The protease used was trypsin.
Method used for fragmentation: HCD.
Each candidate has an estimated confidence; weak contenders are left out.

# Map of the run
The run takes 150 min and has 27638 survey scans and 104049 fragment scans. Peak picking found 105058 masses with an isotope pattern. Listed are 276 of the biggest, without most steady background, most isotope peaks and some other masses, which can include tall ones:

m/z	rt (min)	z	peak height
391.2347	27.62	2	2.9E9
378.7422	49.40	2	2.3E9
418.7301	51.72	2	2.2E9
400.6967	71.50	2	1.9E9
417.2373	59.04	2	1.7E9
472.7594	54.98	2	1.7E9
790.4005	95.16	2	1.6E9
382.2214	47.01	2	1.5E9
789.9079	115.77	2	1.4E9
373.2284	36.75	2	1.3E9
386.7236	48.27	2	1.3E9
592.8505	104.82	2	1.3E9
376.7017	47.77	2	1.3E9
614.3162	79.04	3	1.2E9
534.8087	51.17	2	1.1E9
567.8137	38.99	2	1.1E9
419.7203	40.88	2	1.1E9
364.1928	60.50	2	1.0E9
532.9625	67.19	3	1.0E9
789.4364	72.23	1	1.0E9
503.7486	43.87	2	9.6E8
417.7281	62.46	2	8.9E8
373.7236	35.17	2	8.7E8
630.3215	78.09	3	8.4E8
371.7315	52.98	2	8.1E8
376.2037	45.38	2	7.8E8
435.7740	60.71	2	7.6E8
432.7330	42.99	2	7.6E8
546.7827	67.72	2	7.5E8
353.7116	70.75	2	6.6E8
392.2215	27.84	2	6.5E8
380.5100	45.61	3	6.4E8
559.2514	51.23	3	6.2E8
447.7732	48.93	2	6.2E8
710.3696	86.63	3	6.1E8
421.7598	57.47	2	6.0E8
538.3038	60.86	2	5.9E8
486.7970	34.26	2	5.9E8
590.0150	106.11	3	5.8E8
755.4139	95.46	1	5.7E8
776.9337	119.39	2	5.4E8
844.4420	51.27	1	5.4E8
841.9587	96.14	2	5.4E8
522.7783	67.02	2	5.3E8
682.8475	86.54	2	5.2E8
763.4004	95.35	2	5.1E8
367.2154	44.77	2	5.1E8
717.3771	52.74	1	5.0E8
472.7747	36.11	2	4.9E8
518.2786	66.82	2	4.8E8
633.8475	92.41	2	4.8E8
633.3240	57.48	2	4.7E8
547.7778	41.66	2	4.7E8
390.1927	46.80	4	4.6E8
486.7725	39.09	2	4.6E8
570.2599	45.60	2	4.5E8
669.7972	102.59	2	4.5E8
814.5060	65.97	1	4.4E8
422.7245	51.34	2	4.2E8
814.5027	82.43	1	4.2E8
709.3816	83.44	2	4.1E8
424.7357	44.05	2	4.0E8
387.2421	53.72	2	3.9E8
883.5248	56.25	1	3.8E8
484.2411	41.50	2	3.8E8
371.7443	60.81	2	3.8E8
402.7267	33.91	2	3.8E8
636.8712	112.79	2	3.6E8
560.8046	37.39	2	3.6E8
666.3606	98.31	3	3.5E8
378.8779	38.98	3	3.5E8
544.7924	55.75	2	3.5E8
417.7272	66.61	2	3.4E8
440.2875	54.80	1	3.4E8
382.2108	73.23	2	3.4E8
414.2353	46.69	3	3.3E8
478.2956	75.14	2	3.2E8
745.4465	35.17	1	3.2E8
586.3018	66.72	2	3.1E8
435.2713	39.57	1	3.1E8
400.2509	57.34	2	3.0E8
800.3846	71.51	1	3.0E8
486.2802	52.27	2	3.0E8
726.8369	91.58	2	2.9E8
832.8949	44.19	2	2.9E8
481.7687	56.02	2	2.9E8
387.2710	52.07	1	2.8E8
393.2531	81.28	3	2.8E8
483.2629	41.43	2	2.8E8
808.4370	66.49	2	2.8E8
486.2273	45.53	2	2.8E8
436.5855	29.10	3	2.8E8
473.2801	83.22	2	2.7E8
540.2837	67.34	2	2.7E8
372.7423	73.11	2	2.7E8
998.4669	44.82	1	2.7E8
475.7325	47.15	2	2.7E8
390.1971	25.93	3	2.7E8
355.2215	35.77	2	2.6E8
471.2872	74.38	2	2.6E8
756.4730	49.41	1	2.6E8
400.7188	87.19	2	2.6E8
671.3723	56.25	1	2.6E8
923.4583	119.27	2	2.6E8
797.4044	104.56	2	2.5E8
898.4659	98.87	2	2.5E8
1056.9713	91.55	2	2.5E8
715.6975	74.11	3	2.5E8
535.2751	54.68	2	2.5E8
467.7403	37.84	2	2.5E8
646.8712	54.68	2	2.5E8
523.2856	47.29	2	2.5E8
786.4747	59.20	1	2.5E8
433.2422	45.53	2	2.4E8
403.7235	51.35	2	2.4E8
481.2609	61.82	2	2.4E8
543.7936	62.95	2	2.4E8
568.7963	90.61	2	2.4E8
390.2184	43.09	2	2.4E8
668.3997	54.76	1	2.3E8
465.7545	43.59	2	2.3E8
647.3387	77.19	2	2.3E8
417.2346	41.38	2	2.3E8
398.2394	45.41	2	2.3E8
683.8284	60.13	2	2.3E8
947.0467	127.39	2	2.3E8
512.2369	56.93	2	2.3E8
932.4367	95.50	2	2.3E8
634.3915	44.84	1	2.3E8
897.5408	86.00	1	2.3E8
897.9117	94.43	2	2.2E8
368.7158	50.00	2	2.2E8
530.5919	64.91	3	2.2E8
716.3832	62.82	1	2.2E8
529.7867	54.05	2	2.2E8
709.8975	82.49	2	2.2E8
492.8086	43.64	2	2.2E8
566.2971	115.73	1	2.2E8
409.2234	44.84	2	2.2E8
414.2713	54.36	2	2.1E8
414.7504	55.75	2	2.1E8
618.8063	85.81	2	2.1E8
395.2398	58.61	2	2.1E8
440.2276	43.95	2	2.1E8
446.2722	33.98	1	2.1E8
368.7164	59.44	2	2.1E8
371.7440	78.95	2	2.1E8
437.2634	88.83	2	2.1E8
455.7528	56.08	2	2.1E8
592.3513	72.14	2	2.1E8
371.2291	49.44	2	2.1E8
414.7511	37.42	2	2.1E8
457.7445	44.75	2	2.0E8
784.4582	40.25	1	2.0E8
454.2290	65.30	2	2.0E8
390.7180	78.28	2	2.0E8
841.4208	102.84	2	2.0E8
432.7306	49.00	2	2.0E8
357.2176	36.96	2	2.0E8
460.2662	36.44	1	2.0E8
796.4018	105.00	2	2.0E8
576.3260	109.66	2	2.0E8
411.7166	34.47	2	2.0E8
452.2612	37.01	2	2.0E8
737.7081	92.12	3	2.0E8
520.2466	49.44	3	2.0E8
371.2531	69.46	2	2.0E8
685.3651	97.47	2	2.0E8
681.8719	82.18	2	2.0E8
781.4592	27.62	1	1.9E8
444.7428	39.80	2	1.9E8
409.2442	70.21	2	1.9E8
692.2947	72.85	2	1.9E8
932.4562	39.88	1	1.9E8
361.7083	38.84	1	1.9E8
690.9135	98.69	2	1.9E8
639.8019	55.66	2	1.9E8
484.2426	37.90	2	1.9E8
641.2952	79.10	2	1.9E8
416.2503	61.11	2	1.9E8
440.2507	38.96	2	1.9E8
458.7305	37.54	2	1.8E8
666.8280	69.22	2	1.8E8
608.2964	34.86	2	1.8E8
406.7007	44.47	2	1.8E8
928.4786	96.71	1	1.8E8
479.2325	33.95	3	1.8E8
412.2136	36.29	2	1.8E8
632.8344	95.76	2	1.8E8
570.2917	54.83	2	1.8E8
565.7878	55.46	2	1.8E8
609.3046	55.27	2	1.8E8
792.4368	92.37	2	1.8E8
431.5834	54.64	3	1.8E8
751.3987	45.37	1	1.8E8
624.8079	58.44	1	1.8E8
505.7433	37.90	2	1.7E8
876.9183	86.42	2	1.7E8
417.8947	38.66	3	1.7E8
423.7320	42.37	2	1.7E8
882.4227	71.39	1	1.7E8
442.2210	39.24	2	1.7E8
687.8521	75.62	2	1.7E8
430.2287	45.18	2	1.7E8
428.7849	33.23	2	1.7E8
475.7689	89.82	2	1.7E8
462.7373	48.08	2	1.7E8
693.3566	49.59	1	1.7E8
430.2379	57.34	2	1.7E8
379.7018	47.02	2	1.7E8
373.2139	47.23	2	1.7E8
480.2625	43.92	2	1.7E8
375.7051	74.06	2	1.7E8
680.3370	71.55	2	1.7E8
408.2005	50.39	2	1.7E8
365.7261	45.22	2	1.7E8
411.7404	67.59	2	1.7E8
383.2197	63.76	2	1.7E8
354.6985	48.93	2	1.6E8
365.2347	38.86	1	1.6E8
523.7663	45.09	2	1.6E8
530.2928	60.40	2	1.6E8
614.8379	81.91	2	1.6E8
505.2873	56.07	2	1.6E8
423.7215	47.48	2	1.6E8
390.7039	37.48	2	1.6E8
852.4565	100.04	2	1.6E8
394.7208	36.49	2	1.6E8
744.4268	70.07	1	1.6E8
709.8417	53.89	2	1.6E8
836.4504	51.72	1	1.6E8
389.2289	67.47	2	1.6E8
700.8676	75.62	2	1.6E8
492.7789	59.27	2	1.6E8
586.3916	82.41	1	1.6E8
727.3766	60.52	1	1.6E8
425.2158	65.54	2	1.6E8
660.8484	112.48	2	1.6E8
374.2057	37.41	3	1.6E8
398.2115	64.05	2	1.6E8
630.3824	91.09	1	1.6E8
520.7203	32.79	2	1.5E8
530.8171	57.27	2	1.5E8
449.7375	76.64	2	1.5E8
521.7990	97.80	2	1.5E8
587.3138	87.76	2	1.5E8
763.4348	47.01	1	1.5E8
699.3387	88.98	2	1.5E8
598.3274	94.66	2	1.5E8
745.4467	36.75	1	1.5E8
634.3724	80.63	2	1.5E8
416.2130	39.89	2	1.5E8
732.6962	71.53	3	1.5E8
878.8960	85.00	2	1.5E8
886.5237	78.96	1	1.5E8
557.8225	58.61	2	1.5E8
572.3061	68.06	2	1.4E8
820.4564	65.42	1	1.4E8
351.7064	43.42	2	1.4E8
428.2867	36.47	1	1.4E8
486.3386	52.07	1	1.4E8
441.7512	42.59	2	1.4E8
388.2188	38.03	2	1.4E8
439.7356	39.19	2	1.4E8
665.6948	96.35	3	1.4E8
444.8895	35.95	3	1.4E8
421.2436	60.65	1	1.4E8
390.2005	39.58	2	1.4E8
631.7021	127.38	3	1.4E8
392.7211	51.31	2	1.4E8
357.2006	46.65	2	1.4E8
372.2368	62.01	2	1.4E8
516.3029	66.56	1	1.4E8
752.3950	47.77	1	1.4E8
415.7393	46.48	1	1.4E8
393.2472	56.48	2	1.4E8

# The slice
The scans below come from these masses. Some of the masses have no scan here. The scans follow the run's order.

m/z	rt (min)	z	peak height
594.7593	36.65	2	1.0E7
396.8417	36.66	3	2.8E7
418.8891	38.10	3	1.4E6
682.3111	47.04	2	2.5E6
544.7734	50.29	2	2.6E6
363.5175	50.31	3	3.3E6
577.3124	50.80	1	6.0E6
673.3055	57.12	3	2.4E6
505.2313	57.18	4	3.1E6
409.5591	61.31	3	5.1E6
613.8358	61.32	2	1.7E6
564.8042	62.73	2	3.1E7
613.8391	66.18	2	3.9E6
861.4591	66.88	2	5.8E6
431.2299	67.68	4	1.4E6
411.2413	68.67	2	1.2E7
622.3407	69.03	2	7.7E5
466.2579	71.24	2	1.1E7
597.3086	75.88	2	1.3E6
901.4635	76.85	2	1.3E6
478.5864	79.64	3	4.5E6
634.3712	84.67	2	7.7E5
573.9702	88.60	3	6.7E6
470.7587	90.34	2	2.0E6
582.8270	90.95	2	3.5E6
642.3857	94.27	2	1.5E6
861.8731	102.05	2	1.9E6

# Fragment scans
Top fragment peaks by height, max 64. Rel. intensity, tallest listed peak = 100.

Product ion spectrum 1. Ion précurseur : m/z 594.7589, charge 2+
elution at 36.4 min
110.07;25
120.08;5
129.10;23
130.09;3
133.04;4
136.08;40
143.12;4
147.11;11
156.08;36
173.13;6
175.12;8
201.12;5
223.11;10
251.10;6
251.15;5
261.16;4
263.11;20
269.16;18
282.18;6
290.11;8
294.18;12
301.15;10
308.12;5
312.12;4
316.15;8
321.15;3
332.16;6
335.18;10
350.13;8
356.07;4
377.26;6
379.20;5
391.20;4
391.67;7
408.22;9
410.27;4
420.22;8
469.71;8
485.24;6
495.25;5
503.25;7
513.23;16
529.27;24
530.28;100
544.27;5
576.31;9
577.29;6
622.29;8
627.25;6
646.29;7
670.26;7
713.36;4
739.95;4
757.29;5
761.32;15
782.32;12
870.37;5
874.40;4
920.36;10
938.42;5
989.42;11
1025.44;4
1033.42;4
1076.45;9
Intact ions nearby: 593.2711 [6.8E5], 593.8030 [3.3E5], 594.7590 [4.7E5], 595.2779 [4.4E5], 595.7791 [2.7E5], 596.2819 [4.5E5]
Proposed peptide: YSGVC(cam)HTDLH (very strong, 99%)
Ion assignments:
- 110.07: imm H
- 133.04: imm C(cam)
- 136.08: imm Y
- 156.08: y_1
- 223.11: a_2
- 251.10: b_2
- 251.15: y_2-H2O
- 269.16: y_2
- 290.11: b_3-H2O
- 308.12: b_3
- 391.67: y_6++
- 469.71: y_8++
- 485.24: y_4
- 513.23: y_9++
- 622.29: y_5
- 782.32: y_6
- 920.36: b_8
- 938.42: y_8
- 1025.44: y_9

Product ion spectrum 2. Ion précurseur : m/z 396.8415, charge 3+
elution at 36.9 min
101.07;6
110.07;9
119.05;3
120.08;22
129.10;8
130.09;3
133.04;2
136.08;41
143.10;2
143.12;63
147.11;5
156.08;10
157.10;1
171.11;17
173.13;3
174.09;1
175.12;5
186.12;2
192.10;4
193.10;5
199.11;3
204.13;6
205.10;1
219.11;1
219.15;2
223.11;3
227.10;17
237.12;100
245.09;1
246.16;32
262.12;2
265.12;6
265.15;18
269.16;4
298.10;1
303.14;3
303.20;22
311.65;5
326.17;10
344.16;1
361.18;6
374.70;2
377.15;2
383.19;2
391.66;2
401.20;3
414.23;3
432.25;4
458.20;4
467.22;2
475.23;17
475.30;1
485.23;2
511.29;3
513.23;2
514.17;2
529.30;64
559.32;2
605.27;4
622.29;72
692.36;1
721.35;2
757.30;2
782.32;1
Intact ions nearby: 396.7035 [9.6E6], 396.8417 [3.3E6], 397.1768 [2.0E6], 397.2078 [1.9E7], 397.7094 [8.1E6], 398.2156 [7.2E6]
The same neutral mass as scan 1, in a different charge state and at about the same time. Recurring here: scan 1's y_1, y_2, y_4, y_5, y_6, y_6++ and y_9++.
Proposed peptide: YSGVC(cam)HTDLH (very strong, 99%)
Ion assignments:
- 110.07: imm H
- 133.04: imm C(cam)
- 136.08: imm Y
- 156.08: y_1
- 223.11: a_2
- 269.16: y_2
- 311.65: y_5++
- 391.66: y_6++
- 467.22: y_4-H2O
- 485.23: y_4
- 513.23: y_9++
- 514.17: int(C(cam)HTD)
- 622.29: y_5
- 782.32: y_6

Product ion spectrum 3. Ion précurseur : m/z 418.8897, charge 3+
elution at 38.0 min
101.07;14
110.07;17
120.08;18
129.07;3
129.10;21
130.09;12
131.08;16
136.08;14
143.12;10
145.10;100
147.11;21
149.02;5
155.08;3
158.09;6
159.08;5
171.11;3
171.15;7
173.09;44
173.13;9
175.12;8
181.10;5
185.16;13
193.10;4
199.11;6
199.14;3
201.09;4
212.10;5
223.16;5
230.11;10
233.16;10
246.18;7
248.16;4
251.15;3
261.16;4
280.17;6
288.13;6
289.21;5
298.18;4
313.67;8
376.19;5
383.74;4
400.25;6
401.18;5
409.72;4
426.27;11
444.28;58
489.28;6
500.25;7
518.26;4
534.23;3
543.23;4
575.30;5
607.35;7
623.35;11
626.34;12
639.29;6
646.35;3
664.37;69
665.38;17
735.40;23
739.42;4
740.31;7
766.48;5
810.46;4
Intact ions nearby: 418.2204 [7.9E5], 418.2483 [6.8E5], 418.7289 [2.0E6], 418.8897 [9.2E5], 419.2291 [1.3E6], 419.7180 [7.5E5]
Proposed peptide: SANATAIHISNR (strong, 90%)
Ion assignments:
- 110.07: imm H
- 131.08: a_2
- 158.09: y_1-NH3
- 159.08: b_2
- 175.12: y_1
- 313.67: y_5++
- 376.19: y_3
- 489.28: y_4
- 626.34: y_5
- 739.42: y_6
- 810.46: y_7

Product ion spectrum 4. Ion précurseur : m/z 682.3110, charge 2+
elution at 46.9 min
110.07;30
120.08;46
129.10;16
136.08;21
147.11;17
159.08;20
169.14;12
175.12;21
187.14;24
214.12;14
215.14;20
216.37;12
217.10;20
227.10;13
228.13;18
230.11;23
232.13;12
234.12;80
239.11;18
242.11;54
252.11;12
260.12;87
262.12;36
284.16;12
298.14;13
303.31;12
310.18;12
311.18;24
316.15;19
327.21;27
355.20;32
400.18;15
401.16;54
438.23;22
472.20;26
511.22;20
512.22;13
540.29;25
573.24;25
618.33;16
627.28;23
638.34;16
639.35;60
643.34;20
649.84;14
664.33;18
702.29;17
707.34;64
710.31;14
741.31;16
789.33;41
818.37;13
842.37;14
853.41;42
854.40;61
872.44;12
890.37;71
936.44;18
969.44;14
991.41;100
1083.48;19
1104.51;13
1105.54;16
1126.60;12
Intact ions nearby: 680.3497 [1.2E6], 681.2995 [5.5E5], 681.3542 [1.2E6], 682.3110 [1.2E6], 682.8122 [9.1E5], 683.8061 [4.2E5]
Proposed peptide: TGTLTTSETAHNM (very strong, 99%)
Ion assignments:
- 110.07: imm H
- 159.08: b_2
- 232.13: a_3
- 242.11: b_3-H2O
- 260.12: b_3
- 355.20: b_4-H2O
- 401.16: y_3
- 472.20: y_4
- 573.24: y_5
- 702.29: y_6
- 789.33: y_7
- 890.37: y_8
- 991.41: y_9
- 1104.51: y_10

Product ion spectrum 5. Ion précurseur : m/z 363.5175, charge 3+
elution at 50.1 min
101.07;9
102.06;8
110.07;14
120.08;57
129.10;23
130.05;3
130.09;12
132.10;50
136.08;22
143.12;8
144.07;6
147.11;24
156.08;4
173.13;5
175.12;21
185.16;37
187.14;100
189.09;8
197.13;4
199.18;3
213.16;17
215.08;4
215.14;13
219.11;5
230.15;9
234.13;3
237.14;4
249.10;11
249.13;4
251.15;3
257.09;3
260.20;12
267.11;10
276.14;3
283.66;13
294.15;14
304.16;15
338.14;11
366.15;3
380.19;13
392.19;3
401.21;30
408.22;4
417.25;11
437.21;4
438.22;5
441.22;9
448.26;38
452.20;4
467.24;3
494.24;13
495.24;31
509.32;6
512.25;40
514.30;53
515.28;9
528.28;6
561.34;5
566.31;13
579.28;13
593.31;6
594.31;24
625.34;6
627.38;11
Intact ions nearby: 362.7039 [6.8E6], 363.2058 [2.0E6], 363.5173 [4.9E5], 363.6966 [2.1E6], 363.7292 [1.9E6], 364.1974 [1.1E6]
Proposed peptide: EHLYELER (strong, 90%)
Ion assignments:
- 102.06: a_1
- 110.07: imm H
- 136.08: imm Y
- 175.12: y_1
- 249.10: b_2-H2O
- 267.11: b_2
- 304.16: y_2
- 380.19: b_3
- 417.25: y_3
- 528.28: y_4-H2O

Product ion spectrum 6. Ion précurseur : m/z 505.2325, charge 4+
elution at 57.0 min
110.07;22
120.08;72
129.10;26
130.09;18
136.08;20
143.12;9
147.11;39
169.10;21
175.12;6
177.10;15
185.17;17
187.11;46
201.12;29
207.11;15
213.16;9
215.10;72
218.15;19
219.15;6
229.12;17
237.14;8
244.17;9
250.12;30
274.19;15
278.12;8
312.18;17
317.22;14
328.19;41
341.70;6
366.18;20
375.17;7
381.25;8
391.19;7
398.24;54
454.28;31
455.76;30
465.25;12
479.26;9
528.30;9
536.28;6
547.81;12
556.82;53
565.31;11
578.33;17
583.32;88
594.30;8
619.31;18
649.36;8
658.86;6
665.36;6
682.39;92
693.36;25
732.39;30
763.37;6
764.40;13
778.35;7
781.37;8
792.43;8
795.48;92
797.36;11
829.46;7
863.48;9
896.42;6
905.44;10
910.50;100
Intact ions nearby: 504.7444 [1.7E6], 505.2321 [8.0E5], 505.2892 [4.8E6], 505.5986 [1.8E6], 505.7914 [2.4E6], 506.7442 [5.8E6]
Proposed peptide: IDSFGTSNYHVGESPDHR (strong, 90%)
Ion assignments:
- 110.07: imm H
- 120.08: imm F
- 136.08: imm Y
- 175.12: y_1
- 201.12: a_2
- 229.12: b_2
- 312.18: y_2
- 778.35: y_14++
- 797.36: y_7
- 896.42: y_8

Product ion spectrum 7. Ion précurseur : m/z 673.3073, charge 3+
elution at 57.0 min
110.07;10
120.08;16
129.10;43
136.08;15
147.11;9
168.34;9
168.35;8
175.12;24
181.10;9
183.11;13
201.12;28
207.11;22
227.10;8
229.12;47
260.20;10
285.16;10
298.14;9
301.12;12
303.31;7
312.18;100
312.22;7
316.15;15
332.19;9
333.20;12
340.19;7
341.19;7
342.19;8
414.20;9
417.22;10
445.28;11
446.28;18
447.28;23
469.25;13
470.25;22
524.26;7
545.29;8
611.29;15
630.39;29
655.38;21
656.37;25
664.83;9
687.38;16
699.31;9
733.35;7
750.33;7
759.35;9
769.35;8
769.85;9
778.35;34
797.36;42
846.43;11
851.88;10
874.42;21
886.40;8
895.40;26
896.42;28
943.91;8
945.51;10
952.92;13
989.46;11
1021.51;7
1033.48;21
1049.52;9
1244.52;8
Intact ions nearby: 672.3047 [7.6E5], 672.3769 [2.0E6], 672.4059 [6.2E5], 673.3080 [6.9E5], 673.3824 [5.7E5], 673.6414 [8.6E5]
The same neutral mass as scan 6, at another charge and at about the same time. Shared peaks include that scan's b_2, y_1, y_2, y_7, y_8 and y_14++.
Proposed peptide: IDSFGTSNYHVGESPDHR (very strong, 99%)
Ion assignments:
- 110.07: imm H
- 120.08: imm F
- 136.08: imm Y
- 175.12: y_1
- 201.12: a_2
- 229.12: b_2
- 298.14: b_3-H2O
- 312.18: y_2
- 316.15: b_3
- 524.26: y_4
- 611.29: y_5
- 699.31: y_12++
- 778.35: y_14++
- 797.36: y_7
- 851.88: y_15++
- 886.40: y_16-H2O++
- 895.40: y_16++
- 896.42: y_8
- 943.91: y_17-H2O++
- 952.92: y_17++
- 1033.48: y_9

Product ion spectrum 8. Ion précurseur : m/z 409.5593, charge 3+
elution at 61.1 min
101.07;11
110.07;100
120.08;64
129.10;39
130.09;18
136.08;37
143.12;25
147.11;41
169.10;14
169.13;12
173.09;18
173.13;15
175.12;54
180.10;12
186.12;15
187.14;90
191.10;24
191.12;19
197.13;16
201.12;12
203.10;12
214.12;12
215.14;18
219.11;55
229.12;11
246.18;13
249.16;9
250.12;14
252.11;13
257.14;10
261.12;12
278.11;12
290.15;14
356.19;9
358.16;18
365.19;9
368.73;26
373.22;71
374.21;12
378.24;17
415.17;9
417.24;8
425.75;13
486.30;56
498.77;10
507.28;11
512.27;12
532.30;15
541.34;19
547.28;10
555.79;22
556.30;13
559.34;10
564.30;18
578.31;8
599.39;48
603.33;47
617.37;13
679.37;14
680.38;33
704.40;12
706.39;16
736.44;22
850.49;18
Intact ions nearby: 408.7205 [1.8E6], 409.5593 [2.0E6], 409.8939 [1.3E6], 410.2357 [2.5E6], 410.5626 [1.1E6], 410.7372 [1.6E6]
Proposed peptide: VNYNHLLPTR (very strong, 99%)
Ion assignments:
- 110.07: imm H
- 136.08: imm Y
- 175.12: y_1
- 186.12: a_2
- 214.12: b_2
- 356.19: y_3-NH3
- 365.19: int(NHL)
- 368.73: y_6++
- 373.22: y_3
- 415.17: int(YNH)
- 417.24: y_7-NH3++
- 425.75: y_7++
- 486.30: y_4
- 498.77: y_8-NH3++
- 507.28: y_8++
- 555.79: y_9-NH3++
- 564.30: y_9++
- 599.39: y_5
- 736.44: y_6
- 850.49: y_7

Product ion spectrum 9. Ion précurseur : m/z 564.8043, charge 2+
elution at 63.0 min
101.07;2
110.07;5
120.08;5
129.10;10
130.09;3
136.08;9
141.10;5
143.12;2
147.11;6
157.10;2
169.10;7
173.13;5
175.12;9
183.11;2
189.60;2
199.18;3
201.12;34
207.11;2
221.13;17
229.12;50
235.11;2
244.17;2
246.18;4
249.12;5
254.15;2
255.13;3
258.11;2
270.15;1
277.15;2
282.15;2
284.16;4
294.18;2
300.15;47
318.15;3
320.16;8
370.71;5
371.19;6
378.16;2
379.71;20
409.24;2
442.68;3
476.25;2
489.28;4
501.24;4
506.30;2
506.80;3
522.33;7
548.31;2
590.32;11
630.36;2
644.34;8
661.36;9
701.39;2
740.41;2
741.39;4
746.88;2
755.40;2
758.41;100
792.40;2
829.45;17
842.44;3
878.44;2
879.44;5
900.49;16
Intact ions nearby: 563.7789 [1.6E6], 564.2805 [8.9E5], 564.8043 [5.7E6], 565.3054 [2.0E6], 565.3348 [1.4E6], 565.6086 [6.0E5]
Proposed peptide: DLAAPATSINR (very strong, 99%)
Ion assignments:
- 141.10: int(AP-CO)
- 169.10: int(AP)
- 175.12: y_1
- 201.12: a_2
- 229.12: b_2
- 270.15: int(PAT)
- 282.15: b_3-H2O
- 300.15: b_3
- 370.71: y_7-H2O++
- 371.19: b_4
- 379.71: y_7++
- 489.28: y_4
- 590.32: y_5
- 644.34: y_6-NH3
- 661.36: y_6
- 740.41: y_7-H2O
- 741.39: y_7-NH3
- 758.41: y_7
- 829.45: y_8
- 900.49: y_9

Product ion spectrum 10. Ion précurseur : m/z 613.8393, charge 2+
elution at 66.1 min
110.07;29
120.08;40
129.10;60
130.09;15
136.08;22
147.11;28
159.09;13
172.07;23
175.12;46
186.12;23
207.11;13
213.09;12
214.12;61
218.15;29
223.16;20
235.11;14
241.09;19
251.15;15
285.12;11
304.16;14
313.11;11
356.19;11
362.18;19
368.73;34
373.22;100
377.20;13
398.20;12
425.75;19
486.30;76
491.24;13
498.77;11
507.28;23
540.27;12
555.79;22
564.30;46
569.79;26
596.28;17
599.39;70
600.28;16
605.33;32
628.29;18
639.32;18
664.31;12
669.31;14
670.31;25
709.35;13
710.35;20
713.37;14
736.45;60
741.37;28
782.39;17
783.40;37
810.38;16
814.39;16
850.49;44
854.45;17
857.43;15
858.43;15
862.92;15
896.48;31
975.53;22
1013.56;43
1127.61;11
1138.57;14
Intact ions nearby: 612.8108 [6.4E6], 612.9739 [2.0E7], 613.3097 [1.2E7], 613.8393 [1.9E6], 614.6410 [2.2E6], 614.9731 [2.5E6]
The same neutral mass as scan 8, in a different charge state, but 5 min later. Shared peaks include scan 8's y_4, y_5, y_6, y_6++, y_7, y_7++, y_8++ and y_9++.
Proposed peptide: VNYNHLLPTR (very strong, 99%)
Ion assignments:
- 110.07: imm H
- 136.08: imm Y
- 175.12: y_1
- 186.12: a_2
- 214.12: b_2
- 223.16: int(HL-CO)
- 251.15: int(HL)
- 356.19: y_3-NH3
- 362.18: b_6-H2O++
- 368.73: y_6++
- 373.22: y_3
- 425.75: y_7++
- 486.30: y_4
- 498.77: y_8-NH3++
- 507.28: y_8++
- 555.79: y_9-NH3++
- 564.30: y_9++
- 599.39: y_5
- 605.33: precursor-NH3++
- 628.29: b_5
- 713.37: a_6
- 736.45: y_6
- 741.37: b_6
- 850.49: y_7
- 854.45: b_7
- 1013.56: y_8
- 1127.61: y_9

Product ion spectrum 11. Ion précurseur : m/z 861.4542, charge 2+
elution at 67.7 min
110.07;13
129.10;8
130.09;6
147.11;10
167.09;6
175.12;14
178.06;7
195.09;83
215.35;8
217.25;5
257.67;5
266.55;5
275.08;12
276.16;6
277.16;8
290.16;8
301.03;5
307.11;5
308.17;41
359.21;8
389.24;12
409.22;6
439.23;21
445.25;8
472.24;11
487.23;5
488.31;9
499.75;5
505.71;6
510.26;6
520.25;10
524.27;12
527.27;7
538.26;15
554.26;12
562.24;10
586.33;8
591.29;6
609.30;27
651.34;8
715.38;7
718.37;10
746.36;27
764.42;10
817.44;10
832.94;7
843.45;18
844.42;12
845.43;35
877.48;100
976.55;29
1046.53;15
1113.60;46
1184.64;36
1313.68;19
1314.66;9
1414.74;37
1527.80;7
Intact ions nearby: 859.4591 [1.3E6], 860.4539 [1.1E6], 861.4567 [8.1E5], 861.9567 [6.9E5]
Proposed peptide: GHITEAHVPIIDTYR (very strong, 99%)
Ion assignments:
- 110.07: imm H
- 167.09: a_2
- 175.12: y_1
- 195.09: b_2
- 290.16: b_3-H2O
- 308.17: b_3
- 409.22: b_4
- 439.23: y_3
- 520.25: b_5-H2O
- 538.26: b_5
- 554.26: y_4
- 591.29: b_6-H2O
- 609.30: b_6
- 746.36: b_7
- 764.42: y_13++
- 832.94: y_14++
- 845.43: b_8
- 877.48: y_7
- 976.55: y_8
- 1113.60: y_9
- 1184.64: y_10
- 1313.68: y_11
- 1414.74: y_12
- 1527.80: y_13

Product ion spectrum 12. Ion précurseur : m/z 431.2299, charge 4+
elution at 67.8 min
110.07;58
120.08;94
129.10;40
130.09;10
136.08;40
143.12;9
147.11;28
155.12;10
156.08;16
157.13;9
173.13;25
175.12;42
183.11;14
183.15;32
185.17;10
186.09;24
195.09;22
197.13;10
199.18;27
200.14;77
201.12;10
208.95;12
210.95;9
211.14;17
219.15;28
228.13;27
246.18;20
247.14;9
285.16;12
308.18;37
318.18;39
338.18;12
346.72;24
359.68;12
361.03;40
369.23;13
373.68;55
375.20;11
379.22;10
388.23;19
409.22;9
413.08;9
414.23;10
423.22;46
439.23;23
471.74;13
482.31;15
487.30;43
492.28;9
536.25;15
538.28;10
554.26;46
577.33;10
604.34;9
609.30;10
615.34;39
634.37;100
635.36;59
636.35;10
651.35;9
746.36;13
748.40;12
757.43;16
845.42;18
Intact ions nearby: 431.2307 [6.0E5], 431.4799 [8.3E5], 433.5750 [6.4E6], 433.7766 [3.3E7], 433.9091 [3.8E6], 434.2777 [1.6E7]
Same neutral mass as scan 11, at another charge and at about the same time. The peaks in common include that scan's b_2, b_4, b_6, b_7, b_8, y_1, y_3 and y_4.
Proposed peptide: GHITEAHVPIIDTYR (very strong, 99%)
Ion assignments:
- 110.07: imm H
- 136.08: imm Y
- 175.12: y_1
- 195.09: b_2
- 338.18: y_2
- 373.68: b_7++
- 409.22: b_4
- 423.22: b_8++
- 439.23: y_3
- 471.74: b_9++
- 536.25: y_4-H2O
- 554.26: y_4
- 609.30: b_6
- 746.36: b_7
- 845.42: b_8

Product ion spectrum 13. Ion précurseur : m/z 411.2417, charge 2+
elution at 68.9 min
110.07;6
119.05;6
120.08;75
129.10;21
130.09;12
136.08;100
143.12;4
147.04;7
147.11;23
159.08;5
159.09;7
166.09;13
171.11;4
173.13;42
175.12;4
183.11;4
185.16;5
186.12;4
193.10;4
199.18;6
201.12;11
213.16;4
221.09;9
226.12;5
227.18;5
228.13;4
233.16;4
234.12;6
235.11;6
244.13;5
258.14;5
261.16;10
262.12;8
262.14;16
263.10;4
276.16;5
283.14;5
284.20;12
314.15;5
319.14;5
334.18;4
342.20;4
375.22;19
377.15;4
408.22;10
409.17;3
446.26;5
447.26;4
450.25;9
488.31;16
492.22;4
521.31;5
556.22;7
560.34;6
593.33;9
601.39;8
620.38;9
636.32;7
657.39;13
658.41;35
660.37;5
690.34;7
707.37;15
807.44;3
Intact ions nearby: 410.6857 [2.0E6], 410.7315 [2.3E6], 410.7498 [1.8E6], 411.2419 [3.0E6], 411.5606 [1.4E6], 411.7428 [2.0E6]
Proposed peptide: YGIILDK (moderate, 70%); else YGILLDK (very weak, 25%)
Ion assignments (best match):
- 129.10: y_1-H2O
- 130.09: y_1-NH3
- 136.08: imm Y
- 147.11: y_1
- 193.10: a_2
- 221.09: b_2
- 244.13: y_2-H2O
- 262.14: y_2
- 284.20: int(GII)
- 334.18: b_3
- 342.20: int(ILD)
- 375.22: y_3
- 447.26: b_4
- 488.31: y_4
- 560.34: b_5
- 601.39: y_5
- 658.41: y_6

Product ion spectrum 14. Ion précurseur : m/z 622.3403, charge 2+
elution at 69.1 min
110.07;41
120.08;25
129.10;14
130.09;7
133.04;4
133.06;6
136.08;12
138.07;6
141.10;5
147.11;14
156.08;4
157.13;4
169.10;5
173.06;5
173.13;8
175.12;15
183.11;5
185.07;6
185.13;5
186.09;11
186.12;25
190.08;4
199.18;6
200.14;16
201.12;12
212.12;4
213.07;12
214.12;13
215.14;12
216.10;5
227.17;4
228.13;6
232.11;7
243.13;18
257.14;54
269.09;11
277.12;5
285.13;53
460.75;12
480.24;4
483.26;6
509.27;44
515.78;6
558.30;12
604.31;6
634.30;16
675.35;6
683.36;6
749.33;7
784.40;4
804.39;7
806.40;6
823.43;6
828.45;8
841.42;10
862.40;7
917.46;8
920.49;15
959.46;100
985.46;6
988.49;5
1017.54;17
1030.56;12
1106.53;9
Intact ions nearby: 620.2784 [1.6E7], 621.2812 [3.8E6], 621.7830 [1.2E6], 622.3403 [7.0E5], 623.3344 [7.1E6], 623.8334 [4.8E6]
Proposed peptide: NVLLEHDYLK (very strong, 99%)
Ion assignments:
- 110.07: imm H
- 129.10: y_1-H2O
- 130.09: y_1-NH3
- 136.08: imm Y
- 147.11: y_1
- 186.12: a_2
- 214.12: b_2
- 515.78: y_8++
- 675.35: y_5
- 804.39: y_6
- 1030.56: y_8

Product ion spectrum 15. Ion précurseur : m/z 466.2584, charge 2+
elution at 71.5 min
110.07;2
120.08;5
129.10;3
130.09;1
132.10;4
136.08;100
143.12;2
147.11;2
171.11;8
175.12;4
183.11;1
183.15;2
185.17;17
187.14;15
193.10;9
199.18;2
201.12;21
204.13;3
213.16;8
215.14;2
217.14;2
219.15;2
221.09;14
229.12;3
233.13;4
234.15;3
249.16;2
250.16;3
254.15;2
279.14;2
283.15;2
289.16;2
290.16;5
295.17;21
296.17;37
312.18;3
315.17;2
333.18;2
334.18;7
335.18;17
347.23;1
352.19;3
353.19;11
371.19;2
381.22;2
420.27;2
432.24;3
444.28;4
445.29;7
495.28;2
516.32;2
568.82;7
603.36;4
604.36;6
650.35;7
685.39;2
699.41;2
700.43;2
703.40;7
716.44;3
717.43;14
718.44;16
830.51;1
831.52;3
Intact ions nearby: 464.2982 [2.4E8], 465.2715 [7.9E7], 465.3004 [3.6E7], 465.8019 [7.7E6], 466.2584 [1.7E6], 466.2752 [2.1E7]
Proposed peptide: DLGTIVEGK (strong, 90%)
Ion assignments:
- 129.10: y_1-H2O
- 130.09: y_1-NH3
- 147.11: y_1
- 201.12: a_2
- 204.13: y_2
- 229.12: b_2
- 315.17: y_3-H2O
- 333.18: y_3
- 432.24: y_4
- 685.39: y_7-H2O
- 703.40: y_7

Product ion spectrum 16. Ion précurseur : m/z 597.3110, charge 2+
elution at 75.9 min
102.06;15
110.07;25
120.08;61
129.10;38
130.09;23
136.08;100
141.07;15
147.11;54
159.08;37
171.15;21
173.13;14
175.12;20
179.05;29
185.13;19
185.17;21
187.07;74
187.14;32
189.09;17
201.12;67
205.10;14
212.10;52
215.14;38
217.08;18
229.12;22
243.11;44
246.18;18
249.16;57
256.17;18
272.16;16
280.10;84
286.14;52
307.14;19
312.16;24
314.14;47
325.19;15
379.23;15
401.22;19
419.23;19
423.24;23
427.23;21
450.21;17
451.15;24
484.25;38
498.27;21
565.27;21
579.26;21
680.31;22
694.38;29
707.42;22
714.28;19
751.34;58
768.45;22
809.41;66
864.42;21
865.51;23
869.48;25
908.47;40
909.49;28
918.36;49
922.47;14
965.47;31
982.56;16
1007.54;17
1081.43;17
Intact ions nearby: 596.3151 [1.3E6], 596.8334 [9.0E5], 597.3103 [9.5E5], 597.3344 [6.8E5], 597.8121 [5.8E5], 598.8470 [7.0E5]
Proposed peptide: GEVVDGYDIVK (strong, 90%)
Ion assignments:
- 102.06: imm E
- 129.10: y_1-H2O
- 130.09: y_1-NH3
- 136.08: imm Y
- 147.11: y_1
- 159.08: a_2
- 187.07: b_2
- 246.18: y_2
- 286.14: b_3
- 451.15: int(DGYD)
- 694.38: y_6
- 809.41: y_7
- 908.47: y_8
- 1007.54: y_9

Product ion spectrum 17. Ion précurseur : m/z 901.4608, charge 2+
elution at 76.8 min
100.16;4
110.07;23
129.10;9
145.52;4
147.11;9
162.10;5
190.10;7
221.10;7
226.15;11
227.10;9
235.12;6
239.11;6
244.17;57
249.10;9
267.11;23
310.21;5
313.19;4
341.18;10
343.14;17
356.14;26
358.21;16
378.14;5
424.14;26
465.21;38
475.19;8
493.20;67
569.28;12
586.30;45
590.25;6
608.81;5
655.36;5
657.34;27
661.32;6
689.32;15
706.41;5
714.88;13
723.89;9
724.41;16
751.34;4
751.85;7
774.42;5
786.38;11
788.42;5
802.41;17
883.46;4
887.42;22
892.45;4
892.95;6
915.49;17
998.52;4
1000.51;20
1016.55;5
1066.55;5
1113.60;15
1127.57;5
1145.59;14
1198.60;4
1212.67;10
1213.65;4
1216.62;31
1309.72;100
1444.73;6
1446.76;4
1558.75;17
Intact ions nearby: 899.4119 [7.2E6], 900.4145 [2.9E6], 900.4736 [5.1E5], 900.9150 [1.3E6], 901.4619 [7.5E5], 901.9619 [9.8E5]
Proposed peptide: PEEHPVLLTEAPMNPK (very strong, 99%)
Ion assignments:
- 110.07: imm H
- 129.10: y_1-H2O
- 147.11: y_1
- 226.15: y_2-H2O
- 227.10: b_2
- 235.12: int(HP)
- 239.11: int(EH-CO)
- 244.17: y_2
- 249.10: int(EH-H2O)
- 267.11: int(EH)
- 310.21: int(PVL)
- 341.18: y_3-NH3
- 343.14: int(PMN)
- 356.14: b_3
- 358.21: y_3
- 465.21: a_4
- 475.19: b_4-H2O
- 493.20: b_4
- 569.28: y_5-NH3
- 586.30: y_5
- 590.25: b_5
- 608.81: b_11++
- 655.36: y_12++
- 657.34: y_6
- 689.32: b_6
- 714.88: y_13-H2O++
- 723.89: y_13++
- 786.38: y_7
- 788.42: y_14++
- 802.41: b_7
- 887.42: y_8
- 892.45: precursor-H2O++
- 892.95: precursor-NH3++
- 915.49: b_8
- 998.52: b_9-H2O
- 1000.51: y_9
- 1016.55: b_9
- 1113.60: y_10
- 1127.57: b_10-H2O
- 1145.59: b_10
- 1198.60: b_11-H2O
- 1212.67: y_11
- 1216.62: b_11
- 1309.72: y_12
- 1444.73: b_13
- 1558.75: b_14

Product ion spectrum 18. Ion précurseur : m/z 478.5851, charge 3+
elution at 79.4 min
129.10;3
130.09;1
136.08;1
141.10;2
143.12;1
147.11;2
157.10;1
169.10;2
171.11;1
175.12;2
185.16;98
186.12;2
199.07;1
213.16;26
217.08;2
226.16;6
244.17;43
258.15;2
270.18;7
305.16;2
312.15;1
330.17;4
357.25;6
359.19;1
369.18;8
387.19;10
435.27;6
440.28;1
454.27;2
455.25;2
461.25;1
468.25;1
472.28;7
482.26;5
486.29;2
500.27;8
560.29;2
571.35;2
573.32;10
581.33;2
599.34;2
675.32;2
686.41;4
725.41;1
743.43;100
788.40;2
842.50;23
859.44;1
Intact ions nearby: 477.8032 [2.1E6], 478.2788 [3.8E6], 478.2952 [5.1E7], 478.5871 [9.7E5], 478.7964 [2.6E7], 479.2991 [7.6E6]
Proposed peptide: DHYFKLGSELPK (strong, 90%)
Ion assignments:
- 129.10: y_1-H2O
- 130.09: y_1-NH3
- 136.08: imm Y
- 147.11: y_1
- 226.16: y_2-H2O
- 244.17: y_2
- 258.15: int(LGS)
- 312.15: int(SEL-H2O)
- 330.17: int(SEL)
- 357.25: y_3
- 387.19: int(LGSE)
- 573.32: y_5
- 725.41: y_7-H2O
- 743.43: y_7

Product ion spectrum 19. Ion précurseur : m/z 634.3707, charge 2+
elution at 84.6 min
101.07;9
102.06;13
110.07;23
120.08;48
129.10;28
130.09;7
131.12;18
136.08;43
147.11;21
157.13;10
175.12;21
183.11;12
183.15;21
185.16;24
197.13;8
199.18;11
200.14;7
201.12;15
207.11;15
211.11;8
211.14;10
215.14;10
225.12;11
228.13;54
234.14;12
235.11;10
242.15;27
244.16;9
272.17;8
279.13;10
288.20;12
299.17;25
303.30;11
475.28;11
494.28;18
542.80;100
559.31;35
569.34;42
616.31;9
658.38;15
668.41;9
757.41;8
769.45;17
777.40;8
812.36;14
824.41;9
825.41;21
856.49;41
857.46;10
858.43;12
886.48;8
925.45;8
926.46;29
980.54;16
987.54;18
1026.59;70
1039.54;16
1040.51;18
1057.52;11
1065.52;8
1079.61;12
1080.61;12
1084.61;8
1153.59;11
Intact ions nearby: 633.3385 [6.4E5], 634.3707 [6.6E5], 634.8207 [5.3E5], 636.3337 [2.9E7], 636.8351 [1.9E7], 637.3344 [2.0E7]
Proposed peptide: LQGLSTVPSIPR (very strong, 99%)
Ion assignments:
- 101.07: imm Q
- 175.12: y_1
- 225.12: b_2-NH3
- 242.15: b_2
- 272.17: y_2
- 299.17: b_3
- 569.34: y_5
- 668.41: y_6
- 769.45: y_7
- 856.49: y_8
- 1026.59: y_10

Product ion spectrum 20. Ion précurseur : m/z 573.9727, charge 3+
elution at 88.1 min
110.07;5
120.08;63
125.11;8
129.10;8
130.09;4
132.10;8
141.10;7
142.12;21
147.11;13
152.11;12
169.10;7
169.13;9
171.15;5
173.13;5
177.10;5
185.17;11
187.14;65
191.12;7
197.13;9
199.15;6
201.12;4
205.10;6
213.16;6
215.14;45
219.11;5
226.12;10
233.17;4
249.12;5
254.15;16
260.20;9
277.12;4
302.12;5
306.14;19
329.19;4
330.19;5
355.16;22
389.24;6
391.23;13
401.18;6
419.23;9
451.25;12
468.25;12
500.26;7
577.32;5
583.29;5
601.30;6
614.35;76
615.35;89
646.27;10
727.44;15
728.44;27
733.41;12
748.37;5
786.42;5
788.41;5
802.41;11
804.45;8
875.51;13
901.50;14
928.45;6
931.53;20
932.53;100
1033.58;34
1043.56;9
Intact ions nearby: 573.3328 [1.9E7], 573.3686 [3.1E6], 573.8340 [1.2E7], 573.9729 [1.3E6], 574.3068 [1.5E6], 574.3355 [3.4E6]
Proposed peptide: no confident match

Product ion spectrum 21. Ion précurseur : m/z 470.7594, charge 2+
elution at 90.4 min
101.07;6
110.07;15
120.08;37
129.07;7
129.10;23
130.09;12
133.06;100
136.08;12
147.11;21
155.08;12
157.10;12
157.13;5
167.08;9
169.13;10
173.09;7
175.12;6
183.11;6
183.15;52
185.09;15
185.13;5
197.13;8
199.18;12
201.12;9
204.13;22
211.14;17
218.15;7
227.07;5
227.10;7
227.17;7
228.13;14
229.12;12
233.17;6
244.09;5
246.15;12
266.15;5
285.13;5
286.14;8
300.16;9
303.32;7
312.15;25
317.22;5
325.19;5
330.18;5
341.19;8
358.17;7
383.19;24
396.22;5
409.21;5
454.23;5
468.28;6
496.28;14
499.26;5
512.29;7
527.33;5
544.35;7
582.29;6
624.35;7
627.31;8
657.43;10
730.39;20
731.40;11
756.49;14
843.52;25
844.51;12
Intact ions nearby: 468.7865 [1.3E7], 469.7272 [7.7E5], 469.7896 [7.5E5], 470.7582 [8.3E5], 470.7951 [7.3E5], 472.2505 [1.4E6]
Proposed peptide: AGAPVDALIN (very strong, 99%)
Ion assignments:
- 101.07: a_2
- 129.07: b_2
- 133.06: y_1
- 228.13: y_2-H2O
- 229.12: y_2-NH3
- 246.15: y_2
- 396.22: b_5
- 582.29: b_7

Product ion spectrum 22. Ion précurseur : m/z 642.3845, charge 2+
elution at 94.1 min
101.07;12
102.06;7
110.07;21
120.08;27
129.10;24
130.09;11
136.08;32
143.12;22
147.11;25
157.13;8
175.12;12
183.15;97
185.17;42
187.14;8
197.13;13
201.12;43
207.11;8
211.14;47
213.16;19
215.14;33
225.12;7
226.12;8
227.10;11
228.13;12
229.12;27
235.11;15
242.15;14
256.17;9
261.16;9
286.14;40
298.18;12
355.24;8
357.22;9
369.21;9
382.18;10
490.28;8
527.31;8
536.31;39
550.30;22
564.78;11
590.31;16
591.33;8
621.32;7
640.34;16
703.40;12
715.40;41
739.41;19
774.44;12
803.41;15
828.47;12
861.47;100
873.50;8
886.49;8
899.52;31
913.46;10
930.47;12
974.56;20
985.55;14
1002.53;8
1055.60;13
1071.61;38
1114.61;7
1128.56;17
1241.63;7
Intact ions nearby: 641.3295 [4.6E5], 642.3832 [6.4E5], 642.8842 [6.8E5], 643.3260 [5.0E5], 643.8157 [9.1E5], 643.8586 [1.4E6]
Proposed peptide: VLPISALTGEGVK (very strong, 99%)
Ion assignments:
- 102.06: imm E
- 129.10: y_1-H2O
- 130.09: y_1-NH3
- 147.11: y_1
- 185.17: a_2
- 213.16: b_2
- 286.14: int(EGV)
- 298.18: int(PIS)
- 369.21: int(PISA)
- 536.31: y_11++
- 590.31: y_6
- 703.40: y_7
- 774.44: y_8
- 861.47: y_9
- 974.56: y_10
- 1071.61: y_11

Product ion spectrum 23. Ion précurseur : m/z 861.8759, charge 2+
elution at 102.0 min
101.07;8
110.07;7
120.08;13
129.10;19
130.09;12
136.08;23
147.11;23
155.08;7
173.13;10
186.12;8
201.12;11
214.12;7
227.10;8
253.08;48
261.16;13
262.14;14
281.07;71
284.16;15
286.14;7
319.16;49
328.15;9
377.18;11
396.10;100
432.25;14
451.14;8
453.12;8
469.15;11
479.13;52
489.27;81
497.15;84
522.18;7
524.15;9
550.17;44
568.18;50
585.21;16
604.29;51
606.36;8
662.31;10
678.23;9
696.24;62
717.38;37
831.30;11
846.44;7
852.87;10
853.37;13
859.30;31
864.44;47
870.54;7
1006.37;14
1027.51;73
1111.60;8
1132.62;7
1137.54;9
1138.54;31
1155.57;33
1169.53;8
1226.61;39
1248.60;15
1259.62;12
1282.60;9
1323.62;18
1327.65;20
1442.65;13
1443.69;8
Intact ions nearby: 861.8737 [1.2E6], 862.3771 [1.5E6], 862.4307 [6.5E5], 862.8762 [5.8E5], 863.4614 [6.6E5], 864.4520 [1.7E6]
Proposed peptide: C(pyrocam)HDTAQYFIDGLGDK (moderate, 75%)
Ion assignments:
- 101.07: imm Q
- 110.07: imm H
- 120.08: imm F
- 129.10: y_1-H2O
- 130.09: y_1-NH3
- 136.08: imm Y
- 147.11: y_1
- 253.08: a_2
- 261.16: int(FI)
- 262.14: y_2
- 281.07: b_2
- 286.14: int(IDG)
- 319.16: y_3
- 396.10: b_3
- 432.25: y_4
- 469.15: a_4
- 479.13: b_4-H2O
- 489.27: y_5
- 497.15: b_4
- 550.17: b_5-H2O
- 568.18: b_5
- 604.29: y_6
- 678.23: b_6-H2O
- 696.24: b_6
- 717.38: y_7
- 831.30: a_7
- 846.44: y_8-H2O
- 852.87: precursor-H2O++
- 853.37: precursor-NH3++
- 859.30: b_7
- 864.44: y_8
- 1006.37: b_8
- 1027.51: y_9
- 1138.54: y_10-NH3
- 1155.57: y_10
- 1226.61: y_11
- 1327.65: y_12

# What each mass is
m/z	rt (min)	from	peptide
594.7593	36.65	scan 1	YSGVC(cam)HTDLH
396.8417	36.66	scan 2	YSGVC(cam)HTDLH
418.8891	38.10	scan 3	SANATAIHISNR
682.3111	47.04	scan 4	TGTLTTSETAHNM
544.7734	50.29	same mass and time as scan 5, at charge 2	EHLYELER
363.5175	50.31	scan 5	EHLYELER
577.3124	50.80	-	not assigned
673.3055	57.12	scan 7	IDSFGTSNYHVGESPDHR
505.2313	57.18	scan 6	IDSFGTSNYHVGESPDHR
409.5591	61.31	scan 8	VNYNHLLPTR
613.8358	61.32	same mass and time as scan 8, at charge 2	VNYNHLLPTR
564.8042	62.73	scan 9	DLAAPATSINR
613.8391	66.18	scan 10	VNYNHLLPTR
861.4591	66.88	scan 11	GHITEAHVPIIDTYR
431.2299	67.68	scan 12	GHITEAHVPIIDTYR
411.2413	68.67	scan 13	YGIILDK (I or L uncertain)
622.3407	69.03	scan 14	NVLLEHDYLK
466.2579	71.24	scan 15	DLGTIVEGK
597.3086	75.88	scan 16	GEVVDGYDIVK
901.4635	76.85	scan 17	PEEHPVLLTEAPMNPK
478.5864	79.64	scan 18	DHYFKLGSELPK
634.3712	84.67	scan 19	LQGLSTVPSIPR
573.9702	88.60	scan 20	not assigned
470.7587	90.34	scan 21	AGAPVDALIN
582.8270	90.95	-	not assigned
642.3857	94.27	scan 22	VLPISALTGEGVK
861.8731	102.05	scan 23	C(pyrocam)HDTAQYFIDGLGDK (uncertain)